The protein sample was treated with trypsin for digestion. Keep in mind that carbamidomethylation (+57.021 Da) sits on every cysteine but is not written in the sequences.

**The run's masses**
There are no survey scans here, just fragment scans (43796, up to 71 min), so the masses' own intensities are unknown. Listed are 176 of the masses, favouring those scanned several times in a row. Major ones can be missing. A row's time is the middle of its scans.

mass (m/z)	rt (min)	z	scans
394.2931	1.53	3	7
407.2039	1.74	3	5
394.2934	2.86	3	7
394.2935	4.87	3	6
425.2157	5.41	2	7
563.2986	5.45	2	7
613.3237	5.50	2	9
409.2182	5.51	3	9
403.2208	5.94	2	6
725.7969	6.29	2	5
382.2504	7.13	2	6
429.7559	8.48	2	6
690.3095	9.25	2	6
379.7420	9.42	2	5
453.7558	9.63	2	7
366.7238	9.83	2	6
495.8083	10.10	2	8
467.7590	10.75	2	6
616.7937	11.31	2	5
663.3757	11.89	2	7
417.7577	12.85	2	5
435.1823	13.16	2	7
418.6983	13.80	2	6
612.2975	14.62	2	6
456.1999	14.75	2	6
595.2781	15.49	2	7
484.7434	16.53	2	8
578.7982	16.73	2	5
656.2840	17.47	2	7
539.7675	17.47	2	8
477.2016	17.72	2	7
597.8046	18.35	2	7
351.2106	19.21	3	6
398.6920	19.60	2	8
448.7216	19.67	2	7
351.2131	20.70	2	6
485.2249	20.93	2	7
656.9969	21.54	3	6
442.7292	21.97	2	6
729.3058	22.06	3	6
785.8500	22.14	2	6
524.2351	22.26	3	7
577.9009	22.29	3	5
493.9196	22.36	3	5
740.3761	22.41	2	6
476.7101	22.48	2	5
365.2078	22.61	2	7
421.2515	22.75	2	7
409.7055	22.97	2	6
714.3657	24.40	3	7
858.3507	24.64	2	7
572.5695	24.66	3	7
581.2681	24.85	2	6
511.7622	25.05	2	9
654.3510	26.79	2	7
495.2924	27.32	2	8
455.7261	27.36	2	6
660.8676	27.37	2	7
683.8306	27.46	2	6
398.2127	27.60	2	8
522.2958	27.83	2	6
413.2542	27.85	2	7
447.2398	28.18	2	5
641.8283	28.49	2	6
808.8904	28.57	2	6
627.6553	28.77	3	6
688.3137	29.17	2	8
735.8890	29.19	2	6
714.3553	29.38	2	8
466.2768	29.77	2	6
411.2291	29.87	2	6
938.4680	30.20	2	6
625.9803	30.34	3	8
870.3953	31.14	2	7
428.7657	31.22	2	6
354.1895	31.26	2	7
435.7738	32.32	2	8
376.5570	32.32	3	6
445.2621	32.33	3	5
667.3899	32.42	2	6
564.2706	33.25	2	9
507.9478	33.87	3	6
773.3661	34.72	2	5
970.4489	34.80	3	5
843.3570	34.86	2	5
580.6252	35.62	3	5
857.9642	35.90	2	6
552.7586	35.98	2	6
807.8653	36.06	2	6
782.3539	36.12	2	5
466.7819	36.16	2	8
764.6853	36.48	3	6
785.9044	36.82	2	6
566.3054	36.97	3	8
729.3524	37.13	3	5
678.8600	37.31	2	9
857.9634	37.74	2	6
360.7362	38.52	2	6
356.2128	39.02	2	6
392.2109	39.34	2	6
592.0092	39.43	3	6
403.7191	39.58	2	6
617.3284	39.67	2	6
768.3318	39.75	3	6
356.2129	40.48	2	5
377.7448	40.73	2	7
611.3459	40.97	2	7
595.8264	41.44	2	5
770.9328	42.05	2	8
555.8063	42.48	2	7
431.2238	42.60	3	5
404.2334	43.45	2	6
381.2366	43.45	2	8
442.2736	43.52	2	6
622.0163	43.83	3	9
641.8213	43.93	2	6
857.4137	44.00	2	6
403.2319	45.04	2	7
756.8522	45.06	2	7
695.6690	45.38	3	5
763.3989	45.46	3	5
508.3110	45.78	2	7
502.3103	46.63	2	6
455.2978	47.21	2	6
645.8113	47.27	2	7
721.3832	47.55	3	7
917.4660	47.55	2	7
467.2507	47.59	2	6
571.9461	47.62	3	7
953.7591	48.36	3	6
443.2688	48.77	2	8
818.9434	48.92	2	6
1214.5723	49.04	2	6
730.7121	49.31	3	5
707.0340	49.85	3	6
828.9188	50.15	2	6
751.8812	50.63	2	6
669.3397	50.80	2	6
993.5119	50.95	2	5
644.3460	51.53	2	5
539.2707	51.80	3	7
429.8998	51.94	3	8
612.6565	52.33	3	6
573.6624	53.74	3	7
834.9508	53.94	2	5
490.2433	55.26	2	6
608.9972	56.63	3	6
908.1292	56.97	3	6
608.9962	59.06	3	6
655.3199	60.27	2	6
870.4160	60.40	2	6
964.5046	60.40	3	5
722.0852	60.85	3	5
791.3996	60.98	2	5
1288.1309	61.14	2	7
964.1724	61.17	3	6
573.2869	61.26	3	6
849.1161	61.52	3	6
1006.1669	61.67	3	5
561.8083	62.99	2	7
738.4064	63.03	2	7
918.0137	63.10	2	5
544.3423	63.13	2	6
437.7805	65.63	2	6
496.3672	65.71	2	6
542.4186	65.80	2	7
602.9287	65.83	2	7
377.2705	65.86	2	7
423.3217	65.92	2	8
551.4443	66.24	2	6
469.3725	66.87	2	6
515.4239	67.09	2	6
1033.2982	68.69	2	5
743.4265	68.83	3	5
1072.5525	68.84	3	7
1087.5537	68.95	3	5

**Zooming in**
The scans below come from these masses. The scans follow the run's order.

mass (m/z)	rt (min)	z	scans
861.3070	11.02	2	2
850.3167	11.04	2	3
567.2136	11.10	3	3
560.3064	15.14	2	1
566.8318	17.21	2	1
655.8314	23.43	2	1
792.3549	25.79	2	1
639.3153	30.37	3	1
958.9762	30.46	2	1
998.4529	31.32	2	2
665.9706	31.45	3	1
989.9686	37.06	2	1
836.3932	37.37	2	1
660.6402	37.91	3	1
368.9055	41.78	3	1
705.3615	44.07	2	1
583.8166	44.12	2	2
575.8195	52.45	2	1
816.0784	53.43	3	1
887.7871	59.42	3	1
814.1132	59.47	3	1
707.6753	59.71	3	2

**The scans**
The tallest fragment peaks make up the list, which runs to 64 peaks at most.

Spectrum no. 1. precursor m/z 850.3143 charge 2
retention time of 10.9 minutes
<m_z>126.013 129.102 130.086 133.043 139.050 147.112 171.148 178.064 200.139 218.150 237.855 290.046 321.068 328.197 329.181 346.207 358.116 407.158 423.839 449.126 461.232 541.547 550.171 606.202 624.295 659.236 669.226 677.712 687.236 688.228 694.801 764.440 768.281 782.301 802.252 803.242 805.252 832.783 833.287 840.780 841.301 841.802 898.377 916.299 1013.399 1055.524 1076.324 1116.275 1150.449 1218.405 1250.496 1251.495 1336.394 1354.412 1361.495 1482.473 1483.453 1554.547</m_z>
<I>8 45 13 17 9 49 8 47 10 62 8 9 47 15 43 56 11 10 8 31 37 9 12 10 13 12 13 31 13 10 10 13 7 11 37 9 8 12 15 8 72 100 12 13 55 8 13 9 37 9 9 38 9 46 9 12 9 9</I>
First choice: CCQTHDNCYDQAK (99%)
Peaks accounted for:
prec-17^2 841.802
prec-18^2 841.301
y(2) 218.150
y(3) 346.207
y(8) 1013.399
y(1) 147.112
b(2) 321.068
b(10) 1354.412
y(1)-18 129.102
y(3)-17 329.181
y(10) 1251.495
y(9) 1150.449
y(4) 461.232
b(6) 802.252
b(10)^2 677.712
b(3) 449.126
a(1) 133.043
y(3)-18 328.197
b(7) 916.299
b(8) 1076.324
b(5) 687.236
y(5) 624.295
y(1)-17 130.086
b(5)-18 669.226
y(7) 898.377
a(5) 659.236
b(4) 550.171
b(11) 1482.473
y(2)-18 200.139
b(10)-18 1336.394

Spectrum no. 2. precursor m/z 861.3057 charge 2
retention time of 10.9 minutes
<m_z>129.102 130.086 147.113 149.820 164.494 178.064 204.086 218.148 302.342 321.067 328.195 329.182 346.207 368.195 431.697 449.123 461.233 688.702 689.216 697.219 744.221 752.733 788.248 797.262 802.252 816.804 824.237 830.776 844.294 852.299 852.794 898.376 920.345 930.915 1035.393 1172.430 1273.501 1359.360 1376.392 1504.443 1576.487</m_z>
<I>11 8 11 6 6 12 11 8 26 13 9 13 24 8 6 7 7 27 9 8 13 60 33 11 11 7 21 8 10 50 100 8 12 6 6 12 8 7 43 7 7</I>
Against scan 1, this peptide measures about 21.98 Da heavier. The peaks in common include that scan's b(2), b(3), y(1), y(2), y(3), y(4) and y(7). Shifted by that mass, divided by the ion's charge: scan 1's b(6) to 824.237, b(10) to 1376.392, b(10)^2 to 688.702, b(11) to 1504.443, y(9) to 1172.430.
First choice: CCQTHDNCYDQAK and a sodium ion in place of a proton (+21.982 Da), position not fixed by the fragments (90%)
Peaks accounted for:
prec-17^2 852.794
b(11)^2 752.733
prec-18^2 852.299
b(10) 1376.392
b(12)^2 788.248
b(10)^2 688.702
y(3) 346.207
b(6) 824.237
b(11)-17^2 744.221
y(3)-17 329.182
b(2) 321.067
y(9) 1172.430
y(1)-18 129.102
y(1) 147.113
y(3)-18 328.195
y(7) 898.376
y(2) 218.148
y(1)-17 130.086
b(10)-17 1359.360
b(3) 449.123
y(4) 461.233
b(11) 1504.443

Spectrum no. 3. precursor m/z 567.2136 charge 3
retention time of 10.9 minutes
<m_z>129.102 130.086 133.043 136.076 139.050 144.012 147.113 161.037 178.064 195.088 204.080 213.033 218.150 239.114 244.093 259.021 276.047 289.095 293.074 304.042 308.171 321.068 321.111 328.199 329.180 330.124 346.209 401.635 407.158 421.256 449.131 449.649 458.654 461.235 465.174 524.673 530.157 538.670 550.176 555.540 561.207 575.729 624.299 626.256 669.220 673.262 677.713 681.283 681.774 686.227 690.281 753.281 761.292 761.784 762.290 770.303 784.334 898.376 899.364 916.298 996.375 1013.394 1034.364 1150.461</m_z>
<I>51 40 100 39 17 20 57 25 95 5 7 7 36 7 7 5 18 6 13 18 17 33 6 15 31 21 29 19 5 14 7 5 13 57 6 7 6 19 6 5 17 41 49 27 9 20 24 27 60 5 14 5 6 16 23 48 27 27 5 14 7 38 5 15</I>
The same neutral mass as scan 1, at another charge and at about the same time. The peaks in common include that scan's y(1), y(2), y(3), y(4), y(5), y(7), y(8) and y(9).
First choice: CCQTHDNCYDQAK (99%)
Peaks accounted for:
a(1) 133.043
y(11)-17^2 681.774
y(1) 147.113
y(4) 461.235
y(1)-18 129.102
y(5) 624.299
y(12)^2 770.303
y(9)^2 575.729
y(1)-17 130.086
imm(Y) 136.076
y(8) 1013.394
y(2) 218.150
b(2) 321.068
y(3)-17 329.180
y(3) 346.209
y(11)-18^2 681.283
y(6) 784.334
y(10)^2 626.256
y(7) 898.376
b(10)^2 677.713
y(12)-17^2 iso1 762.290
b(8)^2 538.670
b(6)^2 401.635
prec-18^3 561.207
y(12)-17^2 761.784
y(3)-18 328.199
y(9) 1150.461
y(11)^2 690.281
b(7) 916.298
a(2) 293.074
b(7)^2 458.654
b(5)-18 669.220
b(3) 449.131
internal DQ 244.093
internal TH 239.114
y(8)-17 996.375
internal CQ 289.095
b(4) 550.176
y(12)-18^2 761.292
b(8)-17^2 530.157
internal YDQ 407.158
b(7)-18^2 449.649

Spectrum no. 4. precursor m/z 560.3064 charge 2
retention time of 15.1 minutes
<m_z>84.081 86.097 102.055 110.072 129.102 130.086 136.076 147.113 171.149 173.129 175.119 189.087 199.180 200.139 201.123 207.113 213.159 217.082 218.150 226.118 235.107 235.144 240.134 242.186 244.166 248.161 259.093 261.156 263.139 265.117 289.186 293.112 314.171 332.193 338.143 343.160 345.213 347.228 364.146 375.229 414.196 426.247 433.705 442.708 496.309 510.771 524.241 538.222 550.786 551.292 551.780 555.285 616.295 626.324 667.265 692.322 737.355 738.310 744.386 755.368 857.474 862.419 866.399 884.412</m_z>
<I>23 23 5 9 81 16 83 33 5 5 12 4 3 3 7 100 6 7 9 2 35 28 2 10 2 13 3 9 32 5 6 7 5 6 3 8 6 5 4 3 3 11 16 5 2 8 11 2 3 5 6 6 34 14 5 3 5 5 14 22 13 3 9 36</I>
First choice: VYIKPEENK (95%)
Peaks accounted for:
imm(Y) 136.076
y(1)-18 129.102
y(5) 616.295
y(1) 147.113
b(2) 263.139
a(2) 235.144
imm(K-17) 84.081
imm(L/I) 86.097
y(1)-17 130.086
y(6) 744.386
y(7) 857.474
y(2) 261.156
y(8)^2 510.771
imm(E) 102.055

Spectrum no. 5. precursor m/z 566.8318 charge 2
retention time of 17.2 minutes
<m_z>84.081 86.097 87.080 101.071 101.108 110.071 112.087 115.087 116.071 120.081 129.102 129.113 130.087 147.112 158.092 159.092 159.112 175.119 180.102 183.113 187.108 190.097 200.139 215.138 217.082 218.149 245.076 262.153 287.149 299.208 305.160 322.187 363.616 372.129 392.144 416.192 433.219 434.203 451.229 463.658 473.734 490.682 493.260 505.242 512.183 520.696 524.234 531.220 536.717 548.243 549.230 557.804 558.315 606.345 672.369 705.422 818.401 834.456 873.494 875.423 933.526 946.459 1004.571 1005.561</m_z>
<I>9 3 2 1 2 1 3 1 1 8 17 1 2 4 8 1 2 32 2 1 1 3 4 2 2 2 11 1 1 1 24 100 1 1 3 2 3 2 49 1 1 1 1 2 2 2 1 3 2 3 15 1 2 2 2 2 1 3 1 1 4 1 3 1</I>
First choice: KAVEVITSSAK (90%)
Peaks accounted for:
y(1)-18 129.102
imm(K-17) 84.081
y(1) 147.112
b(2) 200.139
y(9) 933.526
imm(L/I) 86.097
y(10) 1004.571
y(8) 834.456
y(6) 606.345
y(7) 705.422
y(2) 218.149
a(1) 101.108
prec-17^2 558.315
y(1)-17 130.087
b(2)-17 183.113
y(5) 493.260
b(3) 299.208

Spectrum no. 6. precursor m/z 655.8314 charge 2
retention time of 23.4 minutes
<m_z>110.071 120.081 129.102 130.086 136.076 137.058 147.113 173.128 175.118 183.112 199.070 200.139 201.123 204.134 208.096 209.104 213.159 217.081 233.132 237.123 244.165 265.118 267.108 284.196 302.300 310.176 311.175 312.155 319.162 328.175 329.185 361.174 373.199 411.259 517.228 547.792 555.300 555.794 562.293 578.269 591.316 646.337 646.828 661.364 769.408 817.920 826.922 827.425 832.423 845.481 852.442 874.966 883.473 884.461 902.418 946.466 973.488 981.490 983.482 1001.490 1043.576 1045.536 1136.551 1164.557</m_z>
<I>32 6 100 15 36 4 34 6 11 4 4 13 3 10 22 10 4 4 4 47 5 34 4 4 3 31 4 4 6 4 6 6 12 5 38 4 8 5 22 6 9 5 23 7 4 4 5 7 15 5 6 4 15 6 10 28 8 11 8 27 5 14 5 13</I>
First choice: ESITDREAVYK (99%)
Peaks accounted for:
y(1)-18 129.102
imm(Y) 136.076
y(1) 147.113
y(2) 310.176
b(9) 1001.490
prec-18^2 646.828
y(1)-17 130.086
b(10) 1164.557
y(8) 981.490
b(8) 902.418
y(10)^2 591.316
b(9)-18 983.482
a(9) 973.488
a(10) 1136.551
b(2) 217.081
y(9)^2 547.792
b(2)-18 199.070
b(3)-18 312.155

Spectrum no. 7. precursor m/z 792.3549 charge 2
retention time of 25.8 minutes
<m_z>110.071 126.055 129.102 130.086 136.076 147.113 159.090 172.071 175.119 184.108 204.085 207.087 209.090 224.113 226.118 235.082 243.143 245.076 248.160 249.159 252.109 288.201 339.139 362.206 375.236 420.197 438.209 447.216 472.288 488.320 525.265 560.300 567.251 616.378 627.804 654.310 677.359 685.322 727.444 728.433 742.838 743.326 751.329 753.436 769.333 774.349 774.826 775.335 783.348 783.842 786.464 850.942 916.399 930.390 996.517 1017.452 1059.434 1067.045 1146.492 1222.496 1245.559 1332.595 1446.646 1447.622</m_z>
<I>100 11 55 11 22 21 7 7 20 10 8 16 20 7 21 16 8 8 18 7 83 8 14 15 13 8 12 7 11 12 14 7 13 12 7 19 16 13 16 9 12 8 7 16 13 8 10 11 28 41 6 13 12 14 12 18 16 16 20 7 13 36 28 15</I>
First choice: HNSVETFDEYNTK (99%)
Peaks accounted for:
imm(H) 110.071
b(2) 252.109
y(1)-18 129.102
prec-17^2 783.842
y(11) 1332.595
prec-18^2 783.348
y(12) 1446.646
imm(Y) 136.076
y(1) 147.113
y(9) 1146.492
y(5) 654.310
y(8) 1017.452
y(2) 248.160
b(2)-17 235.082
b(9) 1059.434
y(3) 362.206
b(8) 930.390
y(4) 525.265
b(3) 339.139
y(6) 769.333
y(10) 1245.559
b(5) 567.251
y(7) 916.399
b(4) 438.209
y(1)-17 130.086
b(4)-18 420.197
internal DE 245.076
b(10) 1222.496
a(2) 224.113
y(6)-18 751.329

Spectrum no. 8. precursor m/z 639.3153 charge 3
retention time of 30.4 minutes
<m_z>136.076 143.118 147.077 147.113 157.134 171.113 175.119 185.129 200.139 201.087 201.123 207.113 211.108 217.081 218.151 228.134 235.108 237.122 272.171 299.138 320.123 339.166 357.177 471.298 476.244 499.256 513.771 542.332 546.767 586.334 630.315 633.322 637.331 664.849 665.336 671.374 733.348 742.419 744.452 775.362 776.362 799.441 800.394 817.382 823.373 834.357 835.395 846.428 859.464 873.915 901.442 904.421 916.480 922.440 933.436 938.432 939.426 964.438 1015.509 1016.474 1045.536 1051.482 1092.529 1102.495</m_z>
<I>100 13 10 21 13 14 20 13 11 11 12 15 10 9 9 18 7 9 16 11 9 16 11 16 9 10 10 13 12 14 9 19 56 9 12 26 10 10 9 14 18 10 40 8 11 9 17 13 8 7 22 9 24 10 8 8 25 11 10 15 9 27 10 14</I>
First choice: KSAAIAEAGTDTYGNTFAK (99%)
Peaks accounted for:
imm(Y) 136.076
y(6) 637.331
y(7) 800.394
b(7) 671.374
y(8) 901.442
y(1) 147.113
prec-18^3 633.322
b(16)^2 776.362
b(5) 471.298
y(9) 1016.474
internal AI 185.129
b(6) 542.332
internal AI-28 157.134
y(2)-17 201.123
y(2)-18 200.139
internal AE 201.087
b(11) 1015.509
b(8) 742.419
b(11)-18^2 499.256
b(9) 799.441
y(2) 218.151
internal TD 217.081

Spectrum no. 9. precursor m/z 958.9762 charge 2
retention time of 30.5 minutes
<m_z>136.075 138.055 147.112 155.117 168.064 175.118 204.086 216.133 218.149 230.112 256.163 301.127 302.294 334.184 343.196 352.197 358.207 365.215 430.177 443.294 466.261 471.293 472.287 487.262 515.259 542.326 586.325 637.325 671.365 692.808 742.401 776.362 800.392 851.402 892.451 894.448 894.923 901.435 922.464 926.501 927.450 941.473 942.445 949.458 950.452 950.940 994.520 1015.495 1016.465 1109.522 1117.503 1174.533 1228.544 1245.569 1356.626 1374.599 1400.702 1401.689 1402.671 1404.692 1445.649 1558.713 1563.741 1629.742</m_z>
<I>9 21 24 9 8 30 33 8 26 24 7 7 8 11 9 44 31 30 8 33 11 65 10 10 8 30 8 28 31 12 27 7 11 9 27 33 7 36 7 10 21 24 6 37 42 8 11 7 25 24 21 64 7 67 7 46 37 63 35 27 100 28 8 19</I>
First choice: KSAAIAEAGTDTYGNTFAK via the M+1 peak (99%)
Peaks accounted for:
y(14) 1445.649
y(12) 1245.569
b(5) 471.293
y(11) 1174.533
y(13) 1374.599
prec-18^2 949.458
y(8) 901.435
a(5) 443.294
b(4) 358.207
b(7) 671.365
y(3) 365.215
b(6) 542.326
y(15) 1558.713
y(6) 637.325
b(8) 742.401
y(2) 218.149
y(9) 1016.465
internal SAA 230.112
y(1) 147.112
y(10) 1117.503
y(16) 1629.742
y(7) 800.392
y(4) 466.261
internal SAAI 343.196
imm(Y) 136.075
b(2) 216.133
internal AAI 256.163
y(12)-17 1228.544
b(16)^2 776.362
b(11) 1015.495

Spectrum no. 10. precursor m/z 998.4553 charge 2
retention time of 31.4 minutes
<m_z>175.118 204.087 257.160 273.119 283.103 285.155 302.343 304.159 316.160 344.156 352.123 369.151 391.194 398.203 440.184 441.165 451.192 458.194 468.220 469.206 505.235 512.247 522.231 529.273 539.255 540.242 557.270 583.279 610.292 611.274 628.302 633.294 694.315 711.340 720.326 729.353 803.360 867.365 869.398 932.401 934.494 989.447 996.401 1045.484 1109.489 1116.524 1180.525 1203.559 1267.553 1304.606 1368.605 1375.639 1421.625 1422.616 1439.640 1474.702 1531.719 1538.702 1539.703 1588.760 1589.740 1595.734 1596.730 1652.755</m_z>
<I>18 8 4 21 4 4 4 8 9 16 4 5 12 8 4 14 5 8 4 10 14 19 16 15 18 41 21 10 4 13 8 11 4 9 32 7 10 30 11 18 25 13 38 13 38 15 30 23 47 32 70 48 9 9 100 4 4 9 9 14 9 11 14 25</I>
First choice: ASNAGGVATSALEM[+15.9949]SQNSQ[+0.9840]R (98%)
Peaks accounted for:
y(13) 1439.640
y(12) 1368.605
y(13)-64 1375.639
y(11) 1267.553
b(7)-17 540.242
y(9) 1109.489
y(8) 996.401
y(6) 720.326
y(12)-64 1304.606
y(7) 867.365
y(10) 1180.525
y(16) 1652.755
y(11)-64 1203.559
b(3) 273.119
b(7) 557.270
y(8)-64 932.401
y(1) 175.118
b(7)-18 539.255
b(4) 344.156
a(7) 529.273
y(10)-64 1116.524
y(4) 505.235
y(15) iso1 1596.730
y(16)-64 1588.760
b(6)-17 441.165
b(8)-17 611.274
y(9)-64 1045.484
prec-18^2 989.447
y(3) 391.194
y(5) 633.294
b(11)-18 869.398
y(15) 1595.734
y(7)-64 803.360
a(4) 316.160
y(14) iso1 1539.703
y(13)-17 1422.616
y(13)-18 1421.625
b(9)-18 711.340
y(14) 1538.702
b(6) 458.194
y(2) 304.159
b(8) 628.302
b(9) 729.353
b(8)-18 610.292
internal AGGV 285.155
y(14)-64 1474.702
b(6)-18 440.184

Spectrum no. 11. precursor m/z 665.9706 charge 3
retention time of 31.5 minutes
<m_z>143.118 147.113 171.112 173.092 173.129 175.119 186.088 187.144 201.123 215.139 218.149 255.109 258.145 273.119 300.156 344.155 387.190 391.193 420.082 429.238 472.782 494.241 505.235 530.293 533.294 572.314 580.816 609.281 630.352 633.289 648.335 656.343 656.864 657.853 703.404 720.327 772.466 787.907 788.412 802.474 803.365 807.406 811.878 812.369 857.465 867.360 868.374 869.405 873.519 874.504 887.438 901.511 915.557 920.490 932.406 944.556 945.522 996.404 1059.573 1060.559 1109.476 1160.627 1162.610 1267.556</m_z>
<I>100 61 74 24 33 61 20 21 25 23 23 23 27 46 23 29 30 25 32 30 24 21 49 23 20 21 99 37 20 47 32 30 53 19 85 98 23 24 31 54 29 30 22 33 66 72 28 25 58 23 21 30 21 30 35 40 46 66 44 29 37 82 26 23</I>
The same neutral mass as scan 10, at another charge and at about the same time. Recurring here: scan 10's y(1), y(3), y(4), y(5), y(6), y(7), y(8) and y(11).
First choice: ASNAGGVATSALEM[+15.9949]SQNSQ[+0.9840]R (90%); ASNAGGVATSALEM[+15.9949]SQN[+0.9840]SQR (5%)
Fragments explained for the leading candidate:
y(6) 720.327
y(7) 867.360
y(8) 996.404
y(1) 175.119
y(4) 505.235
y(5) 633.289
b(3) 273.119
y(8)-64 932.406
y(7)-64 803.365
b(4) 344.155
b(11)-18 869.405
y(3) 391.193
y(11) 1267.556
b(3)-18 255.109
internal AGG 186.088

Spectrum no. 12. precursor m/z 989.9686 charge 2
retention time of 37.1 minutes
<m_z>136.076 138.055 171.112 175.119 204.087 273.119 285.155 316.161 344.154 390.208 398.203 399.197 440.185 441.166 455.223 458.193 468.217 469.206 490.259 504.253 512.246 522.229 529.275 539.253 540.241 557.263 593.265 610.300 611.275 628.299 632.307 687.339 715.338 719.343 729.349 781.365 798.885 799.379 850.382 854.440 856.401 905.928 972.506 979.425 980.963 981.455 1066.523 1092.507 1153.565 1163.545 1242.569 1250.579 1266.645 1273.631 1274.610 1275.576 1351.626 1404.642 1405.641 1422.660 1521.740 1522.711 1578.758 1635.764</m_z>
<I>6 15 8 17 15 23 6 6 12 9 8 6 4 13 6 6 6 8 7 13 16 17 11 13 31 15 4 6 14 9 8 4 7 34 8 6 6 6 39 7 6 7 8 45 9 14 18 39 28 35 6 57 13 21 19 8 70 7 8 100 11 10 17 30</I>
Relative to scan 11, this peptide measures about 16.97 Da lighter. Shared peaks include scan 11's b(3), b(4) and y(1). Moved by the same mass: scan 11's y(7) to 850.382, y(8) to 979.425, y(11) to 1250.579.
First choice: ASNAGGVATSALEMSQNSQR (99%)
Peaks accounted for:
y(13) 1422.660
y(12) 1351.626
y(11) 1250.579
y(8) 979.425
y(7) 850.382
y(9) 1092.507
y(10) 1163.545
y(6) 719.343
b(7)-17 540.241
y(16) 1635.764
b(3) 273.119
y(15) 1578.758
y(1) 175.119
b(7) 557.263
b(8)-17 611.275
prec-17^2 981.455
y(4) 504.253
b(7)-18 539.253
b(6)-17 441.166
b(4) 344.154
y(14) 1521.740
a(7) 529.275
b(8) 628.299
y(3) 390.208
prec-18^2 980.963
y(5) 632.307
y(13)-17 1405.641
internal VA 171.112
b(9) 729.349
y(13)-18 1404.642
b(6) 458.193
y(15)-17^2 781.365
b(8)-18 610.300
b(14)-18 1242.569
internal AGGV 285.155
a(4) 316.161
b(6)-18 440.185

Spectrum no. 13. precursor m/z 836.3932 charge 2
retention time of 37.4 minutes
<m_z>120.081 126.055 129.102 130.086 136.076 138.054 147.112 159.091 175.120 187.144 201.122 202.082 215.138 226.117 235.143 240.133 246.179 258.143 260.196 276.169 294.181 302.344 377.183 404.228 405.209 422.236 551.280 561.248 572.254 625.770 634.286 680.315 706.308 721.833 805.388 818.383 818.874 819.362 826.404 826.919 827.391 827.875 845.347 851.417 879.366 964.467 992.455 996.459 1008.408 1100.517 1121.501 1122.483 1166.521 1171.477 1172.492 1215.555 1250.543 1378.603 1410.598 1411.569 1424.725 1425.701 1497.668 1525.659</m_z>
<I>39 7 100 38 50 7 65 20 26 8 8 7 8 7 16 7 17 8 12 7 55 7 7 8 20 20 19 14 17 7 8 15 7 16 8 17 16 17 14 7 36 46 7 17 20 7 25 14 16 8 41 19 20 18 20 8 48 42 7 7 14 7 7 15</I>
First choice: WNRDGSYLEEQFK (99%)
Peaks accounted for:
y(1)-18 129.102
y(1) 147.112
y(2) 294.181
imm(Y) 136.076
b(10) 1250.543
prec-17^2 827.875
b(11) 1378.603
b(9) 1121.501
imm(F) 120.081
y(1)-17 130.086
prec-18^2 827.391
b(8) 992.455
y(3) 422.236
b(7) 879.366
imm(W) 159.091
y(3)-17 405.209
y(4) 551.280
b(4) 572.254
b(12) 1525.659
y(5) 680.315
b(9)^2 561.248
y(9) 1100.517
y(3)-18 404.228
y(10) 1215.555
y(2)-18 276.169
a(12) 1497.668
b(10)^2 625.770

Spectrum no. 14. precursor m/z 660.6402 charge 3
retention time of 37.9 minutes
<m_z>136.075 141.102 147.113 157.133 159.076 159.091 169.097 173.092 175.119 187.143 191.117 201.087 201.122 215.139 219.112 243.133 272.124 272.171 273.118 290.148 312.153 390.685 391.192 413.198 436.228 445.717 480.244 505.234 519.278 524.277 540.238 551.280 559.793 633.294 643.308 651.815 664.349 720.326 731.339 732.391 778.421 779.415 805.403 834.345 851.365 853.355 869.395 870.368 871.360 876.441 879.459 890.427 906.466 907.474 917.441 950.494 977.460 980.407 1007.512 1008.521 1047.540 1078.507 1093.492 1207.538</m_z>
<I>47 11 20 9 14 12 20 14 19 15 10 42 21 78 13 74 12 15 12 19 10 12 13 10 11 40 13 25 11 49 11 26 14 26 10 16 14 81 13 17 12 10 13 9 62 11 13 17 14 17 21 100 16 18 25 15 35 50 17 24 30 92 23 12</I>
Against scan 12, the neutral mass is about 0.98 Da heavier. The peaks in common include that scan's b(3) and y(1). Shifted by that mass: that scan's y(3) to 391.192, y(4) to 505.234, y(5) to 633.294, y(6) to 720.326, y(7) to 851.365.
First choice: ASNAGGVATSALEMSQNSQ[+0.9840]R (90%); ASNAGGVATSALEMSQN[+0.9840]SQR (5%)
Fragments explained for the leading candidate:
y(6) 720.326
y(7) 851.365
y(8) 980.407
y(5) 633.294
y(4) 505.234
y(9) 1093.492
y(1) 175.119
b(2) 159.076
y(3) 391.192
b(3) 273.118
b(7)-17 540.238
y(7)-17 834.345

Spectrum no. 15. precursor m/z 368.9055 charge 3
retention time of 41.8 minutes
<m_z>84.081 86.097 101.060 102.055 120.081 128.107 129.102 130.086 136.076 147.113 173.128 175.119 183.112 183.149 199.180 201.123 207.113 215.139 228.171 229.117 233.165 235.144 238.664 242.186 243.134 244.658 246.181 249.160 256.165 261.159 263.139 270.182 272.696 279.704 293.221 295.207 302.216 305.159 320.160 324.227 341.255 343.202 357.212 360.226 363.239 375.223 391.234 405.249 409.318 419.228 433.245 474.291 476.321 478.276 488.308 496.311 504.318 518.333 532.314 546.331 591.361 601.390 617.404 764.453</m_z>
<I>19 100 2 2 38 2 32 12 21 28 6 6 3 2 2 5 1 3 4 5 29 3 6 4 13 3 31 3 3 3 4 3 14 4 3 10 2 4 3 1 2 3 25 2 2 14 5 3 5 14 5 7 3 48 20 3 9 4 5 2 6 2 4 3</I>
First choice: IKVYILEVK (90%)
Peaks accounted for:
imm(L/I) 86.097
y(1)-18 129.102
y(2) 246.181
y(1) 147.113
y(3)-18 357.212
imm(Y) 136.076
y(4) 488.308
imm(K-17) 84.081
y(3) 375.223
internal LE 243.134
y(1)-17 130.086
b(4) 504.318
internal EV-28 201.123
internal EV 229.117
internal KVY 391.234
b(5) 617.404
y(2)-18 228.171
internal VY 263.139
b(2) 242.186
a(4) 476.321
y(4)^2 244.658
internal VY-28 235.144
y(8)^2 496.311
y(6) 764.453
internal LE-28 215.139
b(3) 341.255
y(5) 601.390
imm(E) 102.055
b(3)-17 324.227

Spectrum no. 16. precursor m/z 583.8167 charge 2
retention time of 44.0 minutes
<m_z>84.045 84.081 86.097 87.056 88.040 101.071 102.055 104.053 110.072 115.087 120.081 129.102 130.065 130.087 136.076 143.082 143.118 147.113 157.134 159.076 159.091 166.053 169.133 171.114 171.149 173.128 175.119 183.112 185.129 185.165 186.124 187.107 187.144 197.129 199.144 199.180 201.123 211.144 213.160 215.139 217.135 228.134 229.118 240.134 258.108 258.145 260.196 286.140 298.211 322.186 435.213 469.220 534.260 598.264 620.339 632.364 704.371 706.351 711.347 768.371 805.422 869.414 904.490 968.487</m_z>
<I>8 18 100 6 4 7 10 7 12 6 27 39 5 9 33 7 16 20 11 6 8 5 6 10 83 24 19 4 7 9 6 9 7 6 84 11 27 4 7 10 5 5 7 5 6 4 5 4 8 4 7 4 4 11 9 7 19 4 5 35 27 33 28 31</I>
First choice: VVVTGIEM[+15.9949]FR (99%)
Peaks accounted for:
imm(L/I) 86.097
b(2) 199.144
a(2) 171.149
y(6) 768.371
y(7) 869.414
y(8) 968.487
y(8)-64 904.490
imm(F) 120.081
internal VT 201.123
y(7)-64 805.422
internal VT-28 173.128
y(6)-64 704.371
y(1) 175.119
internal GI-28 143.118
y(4) 598.264
imm(E) 102.055
internal GI 171.114
b(3) 298.211
imm(E-18) 84.045
y(7)^2 435.213
imm(M) 104.053
internal TG 159.076
internal VTG-18 240.134
y(5) 711.347
internal VTG 258.145
y(3) 469.220
internal VT-18 183.112
y(2) 322.186

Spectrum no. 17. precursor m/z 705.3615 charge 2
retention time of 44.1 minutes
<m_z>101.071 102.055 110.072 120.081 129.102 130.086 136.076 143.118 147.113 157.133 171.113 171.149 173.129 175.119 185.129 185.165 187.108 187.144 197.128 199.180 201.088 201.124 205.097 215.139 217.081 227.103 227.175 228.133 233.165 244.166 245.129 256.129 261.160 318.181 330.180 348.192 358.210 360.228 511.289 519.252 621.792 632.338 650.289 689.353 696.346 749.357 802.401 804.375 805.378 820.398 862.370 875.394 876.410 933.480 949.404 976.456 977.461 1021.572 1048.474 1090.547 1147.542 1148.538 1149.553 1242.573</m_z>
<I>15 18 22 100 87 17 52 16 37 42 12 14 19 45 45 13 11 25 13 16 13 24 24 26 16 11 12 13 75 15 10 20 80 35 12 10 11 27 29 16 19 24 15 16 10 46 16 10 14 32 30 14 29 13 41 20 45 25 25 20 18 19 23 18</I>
First choice: FGILTADGEVQEK via the M+3 peak (85%)
Peaks accounted for:
imm(F) 120.081
y(1)-18 129.102
y(9) iso1 977.461
y(1) 147.113
b(3) 318.181
b(2) 205.097
y(9) 976.456
imm(E) 102.055
y(1)-17 130.086
y(6) 689.353
imm(Q) 101.071
y(7) iso1 805.378
y(7) 804.375

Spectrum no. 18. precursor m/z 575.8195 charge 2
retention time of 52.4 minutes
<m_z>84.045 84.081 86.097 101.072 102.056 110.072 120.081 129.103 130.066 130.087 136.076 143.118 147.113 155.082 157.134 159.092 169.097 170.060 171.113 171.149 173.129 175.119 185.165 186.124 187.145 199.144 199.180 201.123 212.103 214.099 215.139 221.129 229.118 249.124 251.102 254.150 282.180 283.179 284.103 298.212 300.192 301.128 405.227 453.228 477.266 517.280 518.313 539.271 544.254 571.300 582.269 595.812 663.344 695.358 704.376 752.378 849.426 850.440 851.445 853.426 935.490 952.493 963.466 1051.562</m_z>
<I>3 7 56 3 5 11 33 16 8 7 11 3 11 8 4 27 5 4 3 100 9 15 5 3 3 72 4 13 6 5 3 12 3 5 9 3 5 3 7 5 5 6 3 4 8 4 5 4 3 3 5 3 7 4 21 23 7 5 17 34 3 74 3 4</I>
Relative to scan 16, this peptide measures about 15.99 Da lighter. Recurring here: scan 16's b(2), b(3) and y(1). Moved by the same mass: scan 16's y(3) to 453.228, y(4) to 582.269, y(5) to 695.358, y(6) to 752.378, y(7) to 853.426.
First choice: VVVTGIEMFR (99%)
Peaks accounted for:
a(2) 171.149
y(8) 952.493
b(2) 199.144
imm(L/I) 86.097
y(7) 853.426
imm(F) 120.081
y(6) 752.378
y(1) 175.119
internal VT 201.123
internal VT-28 173.129
imm(E) 102.056
internal VVT 300.192
internal VVT-18 282.180
y(4) 582.269
b(3) 298.212
y(3) 453.228
y(5) 695.358
y(9) 1051.562
y(9)-18^2 517.280
internal GI-28 143.118
imm(E-18) 84.045
internal GI 171.113
Apparently also in the isolation window: WNWWGSSVK, charge 2, m/z 575.28; its peaks: y(1) 147.113, b(2) 301.128, y(5) 477.266, y(6) 663.344, y(7) 849.426, y(8) 963.466

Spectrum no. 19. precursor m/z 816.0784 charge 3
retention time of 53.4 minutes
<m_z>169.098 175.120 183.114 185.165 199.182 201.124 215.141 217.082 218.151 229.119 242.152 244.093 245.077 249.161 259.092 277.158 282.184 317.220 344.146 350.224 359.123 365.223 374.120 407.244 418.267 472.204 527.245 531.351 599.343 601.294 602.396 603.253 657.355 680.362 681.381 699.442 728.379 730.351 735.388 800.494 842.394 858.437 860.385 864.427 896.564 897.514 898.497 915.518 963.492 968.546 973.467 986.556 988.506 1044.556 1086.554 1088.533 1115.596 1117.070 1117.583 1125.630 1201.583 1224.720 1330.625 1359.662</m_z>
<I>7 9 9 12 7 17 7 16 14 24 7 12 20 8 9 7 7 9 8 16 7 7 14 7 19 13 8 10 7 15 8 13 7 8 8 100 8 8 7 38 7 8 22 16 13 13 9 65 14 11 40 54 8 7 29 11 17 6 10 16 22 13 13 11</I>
First choice: DQIPFPMVQVWRNSQEEIAR via the M+3 peak (20%); DQIPFPMVQVWRN[+0.9840]SQEEIAR via the M+2 peak (5%); LSSTTPTHQESMNTGTLASLRGR via the M+1 peak (5%)
Fragments explained for the leading candidate:
y(14)-18^2 864.427
b(5) 601.294
b(2) 244.093
y(1) 175.120

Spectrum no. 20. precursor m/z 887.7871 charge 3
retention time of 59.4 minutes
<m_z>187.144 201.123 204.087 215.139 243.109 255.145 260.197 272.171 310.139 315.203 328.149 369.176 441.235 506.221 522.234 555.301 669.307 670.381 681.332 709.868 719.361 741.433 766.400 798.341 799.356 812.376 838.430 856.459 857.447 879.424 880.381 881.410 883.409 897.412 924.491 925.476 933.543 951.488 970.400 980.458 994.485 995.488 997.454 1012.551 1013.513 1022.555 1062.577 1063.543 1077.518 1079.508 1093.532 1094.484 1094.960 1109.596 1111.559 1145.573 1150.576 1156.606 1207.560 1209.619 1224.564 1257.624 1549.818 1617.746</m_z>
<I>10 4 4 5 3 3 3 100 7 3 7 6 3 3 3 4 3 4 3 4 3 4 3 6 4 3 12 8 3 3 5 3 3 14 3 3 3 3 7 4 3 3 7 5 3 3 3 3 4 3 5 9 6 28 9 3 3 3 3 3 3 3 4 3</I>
First choice: IRPGEPLAVESAESLINAMFFDPR via the M+2 peak (90%); TIPYFNFEVPTELPGVDAGILDPR via the M+1 peak (10%)
Fragments explained for the leading candidate:
y(2) 272.171
y(8) 997.454
b(14)-18^2 709.868
b(15) 1549.818
b(18)^2 924.491
y(5) 681.332
y(6) 812.376
b(10) 1062.577
b(9) 933.543
b(15)-18^2 766.400
y(7) 883.409
b(20)^2 1063.543
y(2)-17 255.145

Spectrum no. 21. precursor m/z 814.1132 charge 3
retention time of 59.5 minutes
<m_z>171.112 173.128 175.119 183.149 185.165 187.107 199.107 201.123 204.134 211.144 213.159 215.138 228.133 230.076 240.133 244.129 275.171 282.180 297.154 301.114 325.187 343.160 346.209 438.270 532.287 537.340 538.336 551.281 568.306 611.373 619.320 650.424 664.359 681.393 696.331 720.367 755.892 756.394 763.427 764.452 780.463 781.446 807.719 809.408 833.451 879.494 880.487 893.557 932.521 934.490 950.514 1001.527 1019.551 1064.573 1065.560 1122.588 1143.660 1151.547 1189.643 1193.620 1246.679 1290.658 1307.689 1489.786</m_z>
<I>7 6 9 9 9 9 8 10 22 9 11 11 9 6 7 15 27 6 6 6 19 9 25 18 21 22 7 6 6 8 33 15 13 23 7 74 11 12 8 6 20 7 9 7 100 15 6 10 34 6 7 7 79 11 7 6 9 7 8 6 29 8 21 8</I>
First choice: SGVPLNLVINDAGGLSVLTSWAAGK via the M+1 peak (98%)
Peaks accounted for:
y(8) 833.451
y(10) 1019.551
y(7) 720.367
y(9) 932.521
y(6) 619.320
y(13) 1246.679
y(3) 275.171
y(4) 346.209
b(7) 681.393
internal PLNLV 537.340
y(2) 204.134
b(14) 1307.689
y(5) 532.287
b(8) 780.463
internal PLN 325.187
internal PLNL 438.270
b(3) 244.129
internal PLNLVI 650.424
internal LV 213.159
internal LT 215.138
internal LS 201.123
internal LV-28 185.165
internal PL-28 183.149
y(2)-17 187.107
internal PL 211.144
internal LN 228.133
internal IND 343.160
b(8)-17 763.427
b(14)-17 1290.658
internal GL 171.112
internal LS-28 173.128
internal NDA 301.114
b(6) 568.306
b(6)-17 551.281
internal ND 230.076

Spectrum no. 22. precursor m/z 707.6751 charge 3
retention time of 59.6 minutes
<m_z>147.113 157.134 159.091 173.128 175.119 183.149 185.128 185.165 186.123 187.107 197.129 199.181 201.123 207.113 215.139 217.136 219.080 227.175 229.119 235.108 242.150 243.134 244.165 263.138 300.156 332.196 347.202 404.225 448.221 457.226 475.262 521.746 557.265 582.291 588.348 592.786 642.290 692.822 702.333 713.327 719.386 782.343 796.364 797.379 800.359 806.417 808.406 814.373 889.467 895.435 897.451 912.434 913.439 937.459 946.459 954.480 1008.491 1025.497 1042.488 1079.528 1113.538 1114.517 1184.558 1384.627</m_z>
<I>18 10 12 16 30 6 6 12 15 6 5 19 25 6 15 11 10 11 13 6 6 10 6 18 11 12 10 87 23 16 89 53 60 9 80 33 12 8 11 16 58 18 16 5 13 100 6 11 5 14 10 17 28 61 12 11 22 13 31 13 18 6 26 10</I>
First choice: MPDLNAASVE[+14.0157]AAMSMIAGTAR (15%); MPD[+14.0157]LNAASVEAAMSMIAGTAR (10%)
Fragments explained for the leading candidate:
y(8) 806.417
y(5) 475.262
y(4) 404.225
y(6) 588.348
y(9) 937.459
y(7) 719.386
b(10) 1042.488
y(1) 175.119
b(12) 1184.558
internal DL-28 201.123
y(10) 1008.491
b(8)-18 782.343
b(7) 713.327
internal VE[+14.0157]-28 215.139
b(8) 800.359
internal DL 229.119
y(11) 1079.528
b(6) 642.290
internal VE[+14.0157] 243.134
internal MS 219.080
internal IA-28 157.134
y(3) 347.202
b(14)-18 1384.627
internal PDLNAA 582.291
internal IA 185.128
internal IAG 242.150
internal SV 187.107

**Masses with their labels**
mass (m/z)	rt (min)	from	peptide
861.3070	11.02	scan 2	CCQTHDNCYDQAK plus a sodium ion in place of a proton (+21.982 Da), site not determined
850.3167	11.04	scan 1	CCQTHDNCYDQAK
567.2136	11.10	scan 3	CCQTHDNCYDQAK
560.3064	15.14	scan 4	VYIKPEENK
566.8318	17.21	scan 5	KAVEVITSSAK
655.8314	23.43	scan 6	ESITDREAVYK
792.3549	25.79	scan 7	HNSVETFDEYNTK
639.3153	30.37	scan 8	KSAAIAEAGTDTYGNTFAK
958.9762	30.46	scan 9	KSAAIAEAGTDTYGNTFAK via the M+1 peak
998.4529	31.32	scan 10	ASNAGGVATSALEM[+15.9949]SQNSQ[+0.9840]R
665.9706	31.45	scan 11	ASNAGGVATSALEM[+15.9949]SQNSQ[+0.9840]R (site uncertain)
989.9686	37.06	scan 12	ASNAGGVATSALEMSQNSQR
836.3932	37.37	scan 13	WNRDGSYLEEQFK
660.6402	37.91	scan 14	ASNAGGVATSALEMSQNSQ[+0.9840]R (site uncertain)
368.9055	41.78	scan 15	IKVYILEVK
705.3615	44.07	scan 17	FGILTADGEVQEK via the M+3 peak
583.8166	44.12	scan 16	VVVTGIEM[+15.9949]FR
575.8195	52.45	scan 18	VVVTGIEMFR
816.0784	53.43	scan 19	DQIPFPMVQVWRNSQEEIAR via the M+3 peak (only a guess)
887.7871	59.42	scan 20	IRPGEPLAVESAESLINAMFFDPR via the M+2 peak
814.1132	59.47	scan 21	SGVPLNLVINDAGGLSVLTSWAAGK via the M+1 peak
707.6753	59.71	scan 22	MPDLNAASVE[+14.0157]AAMSMIAGTAR (only a guess)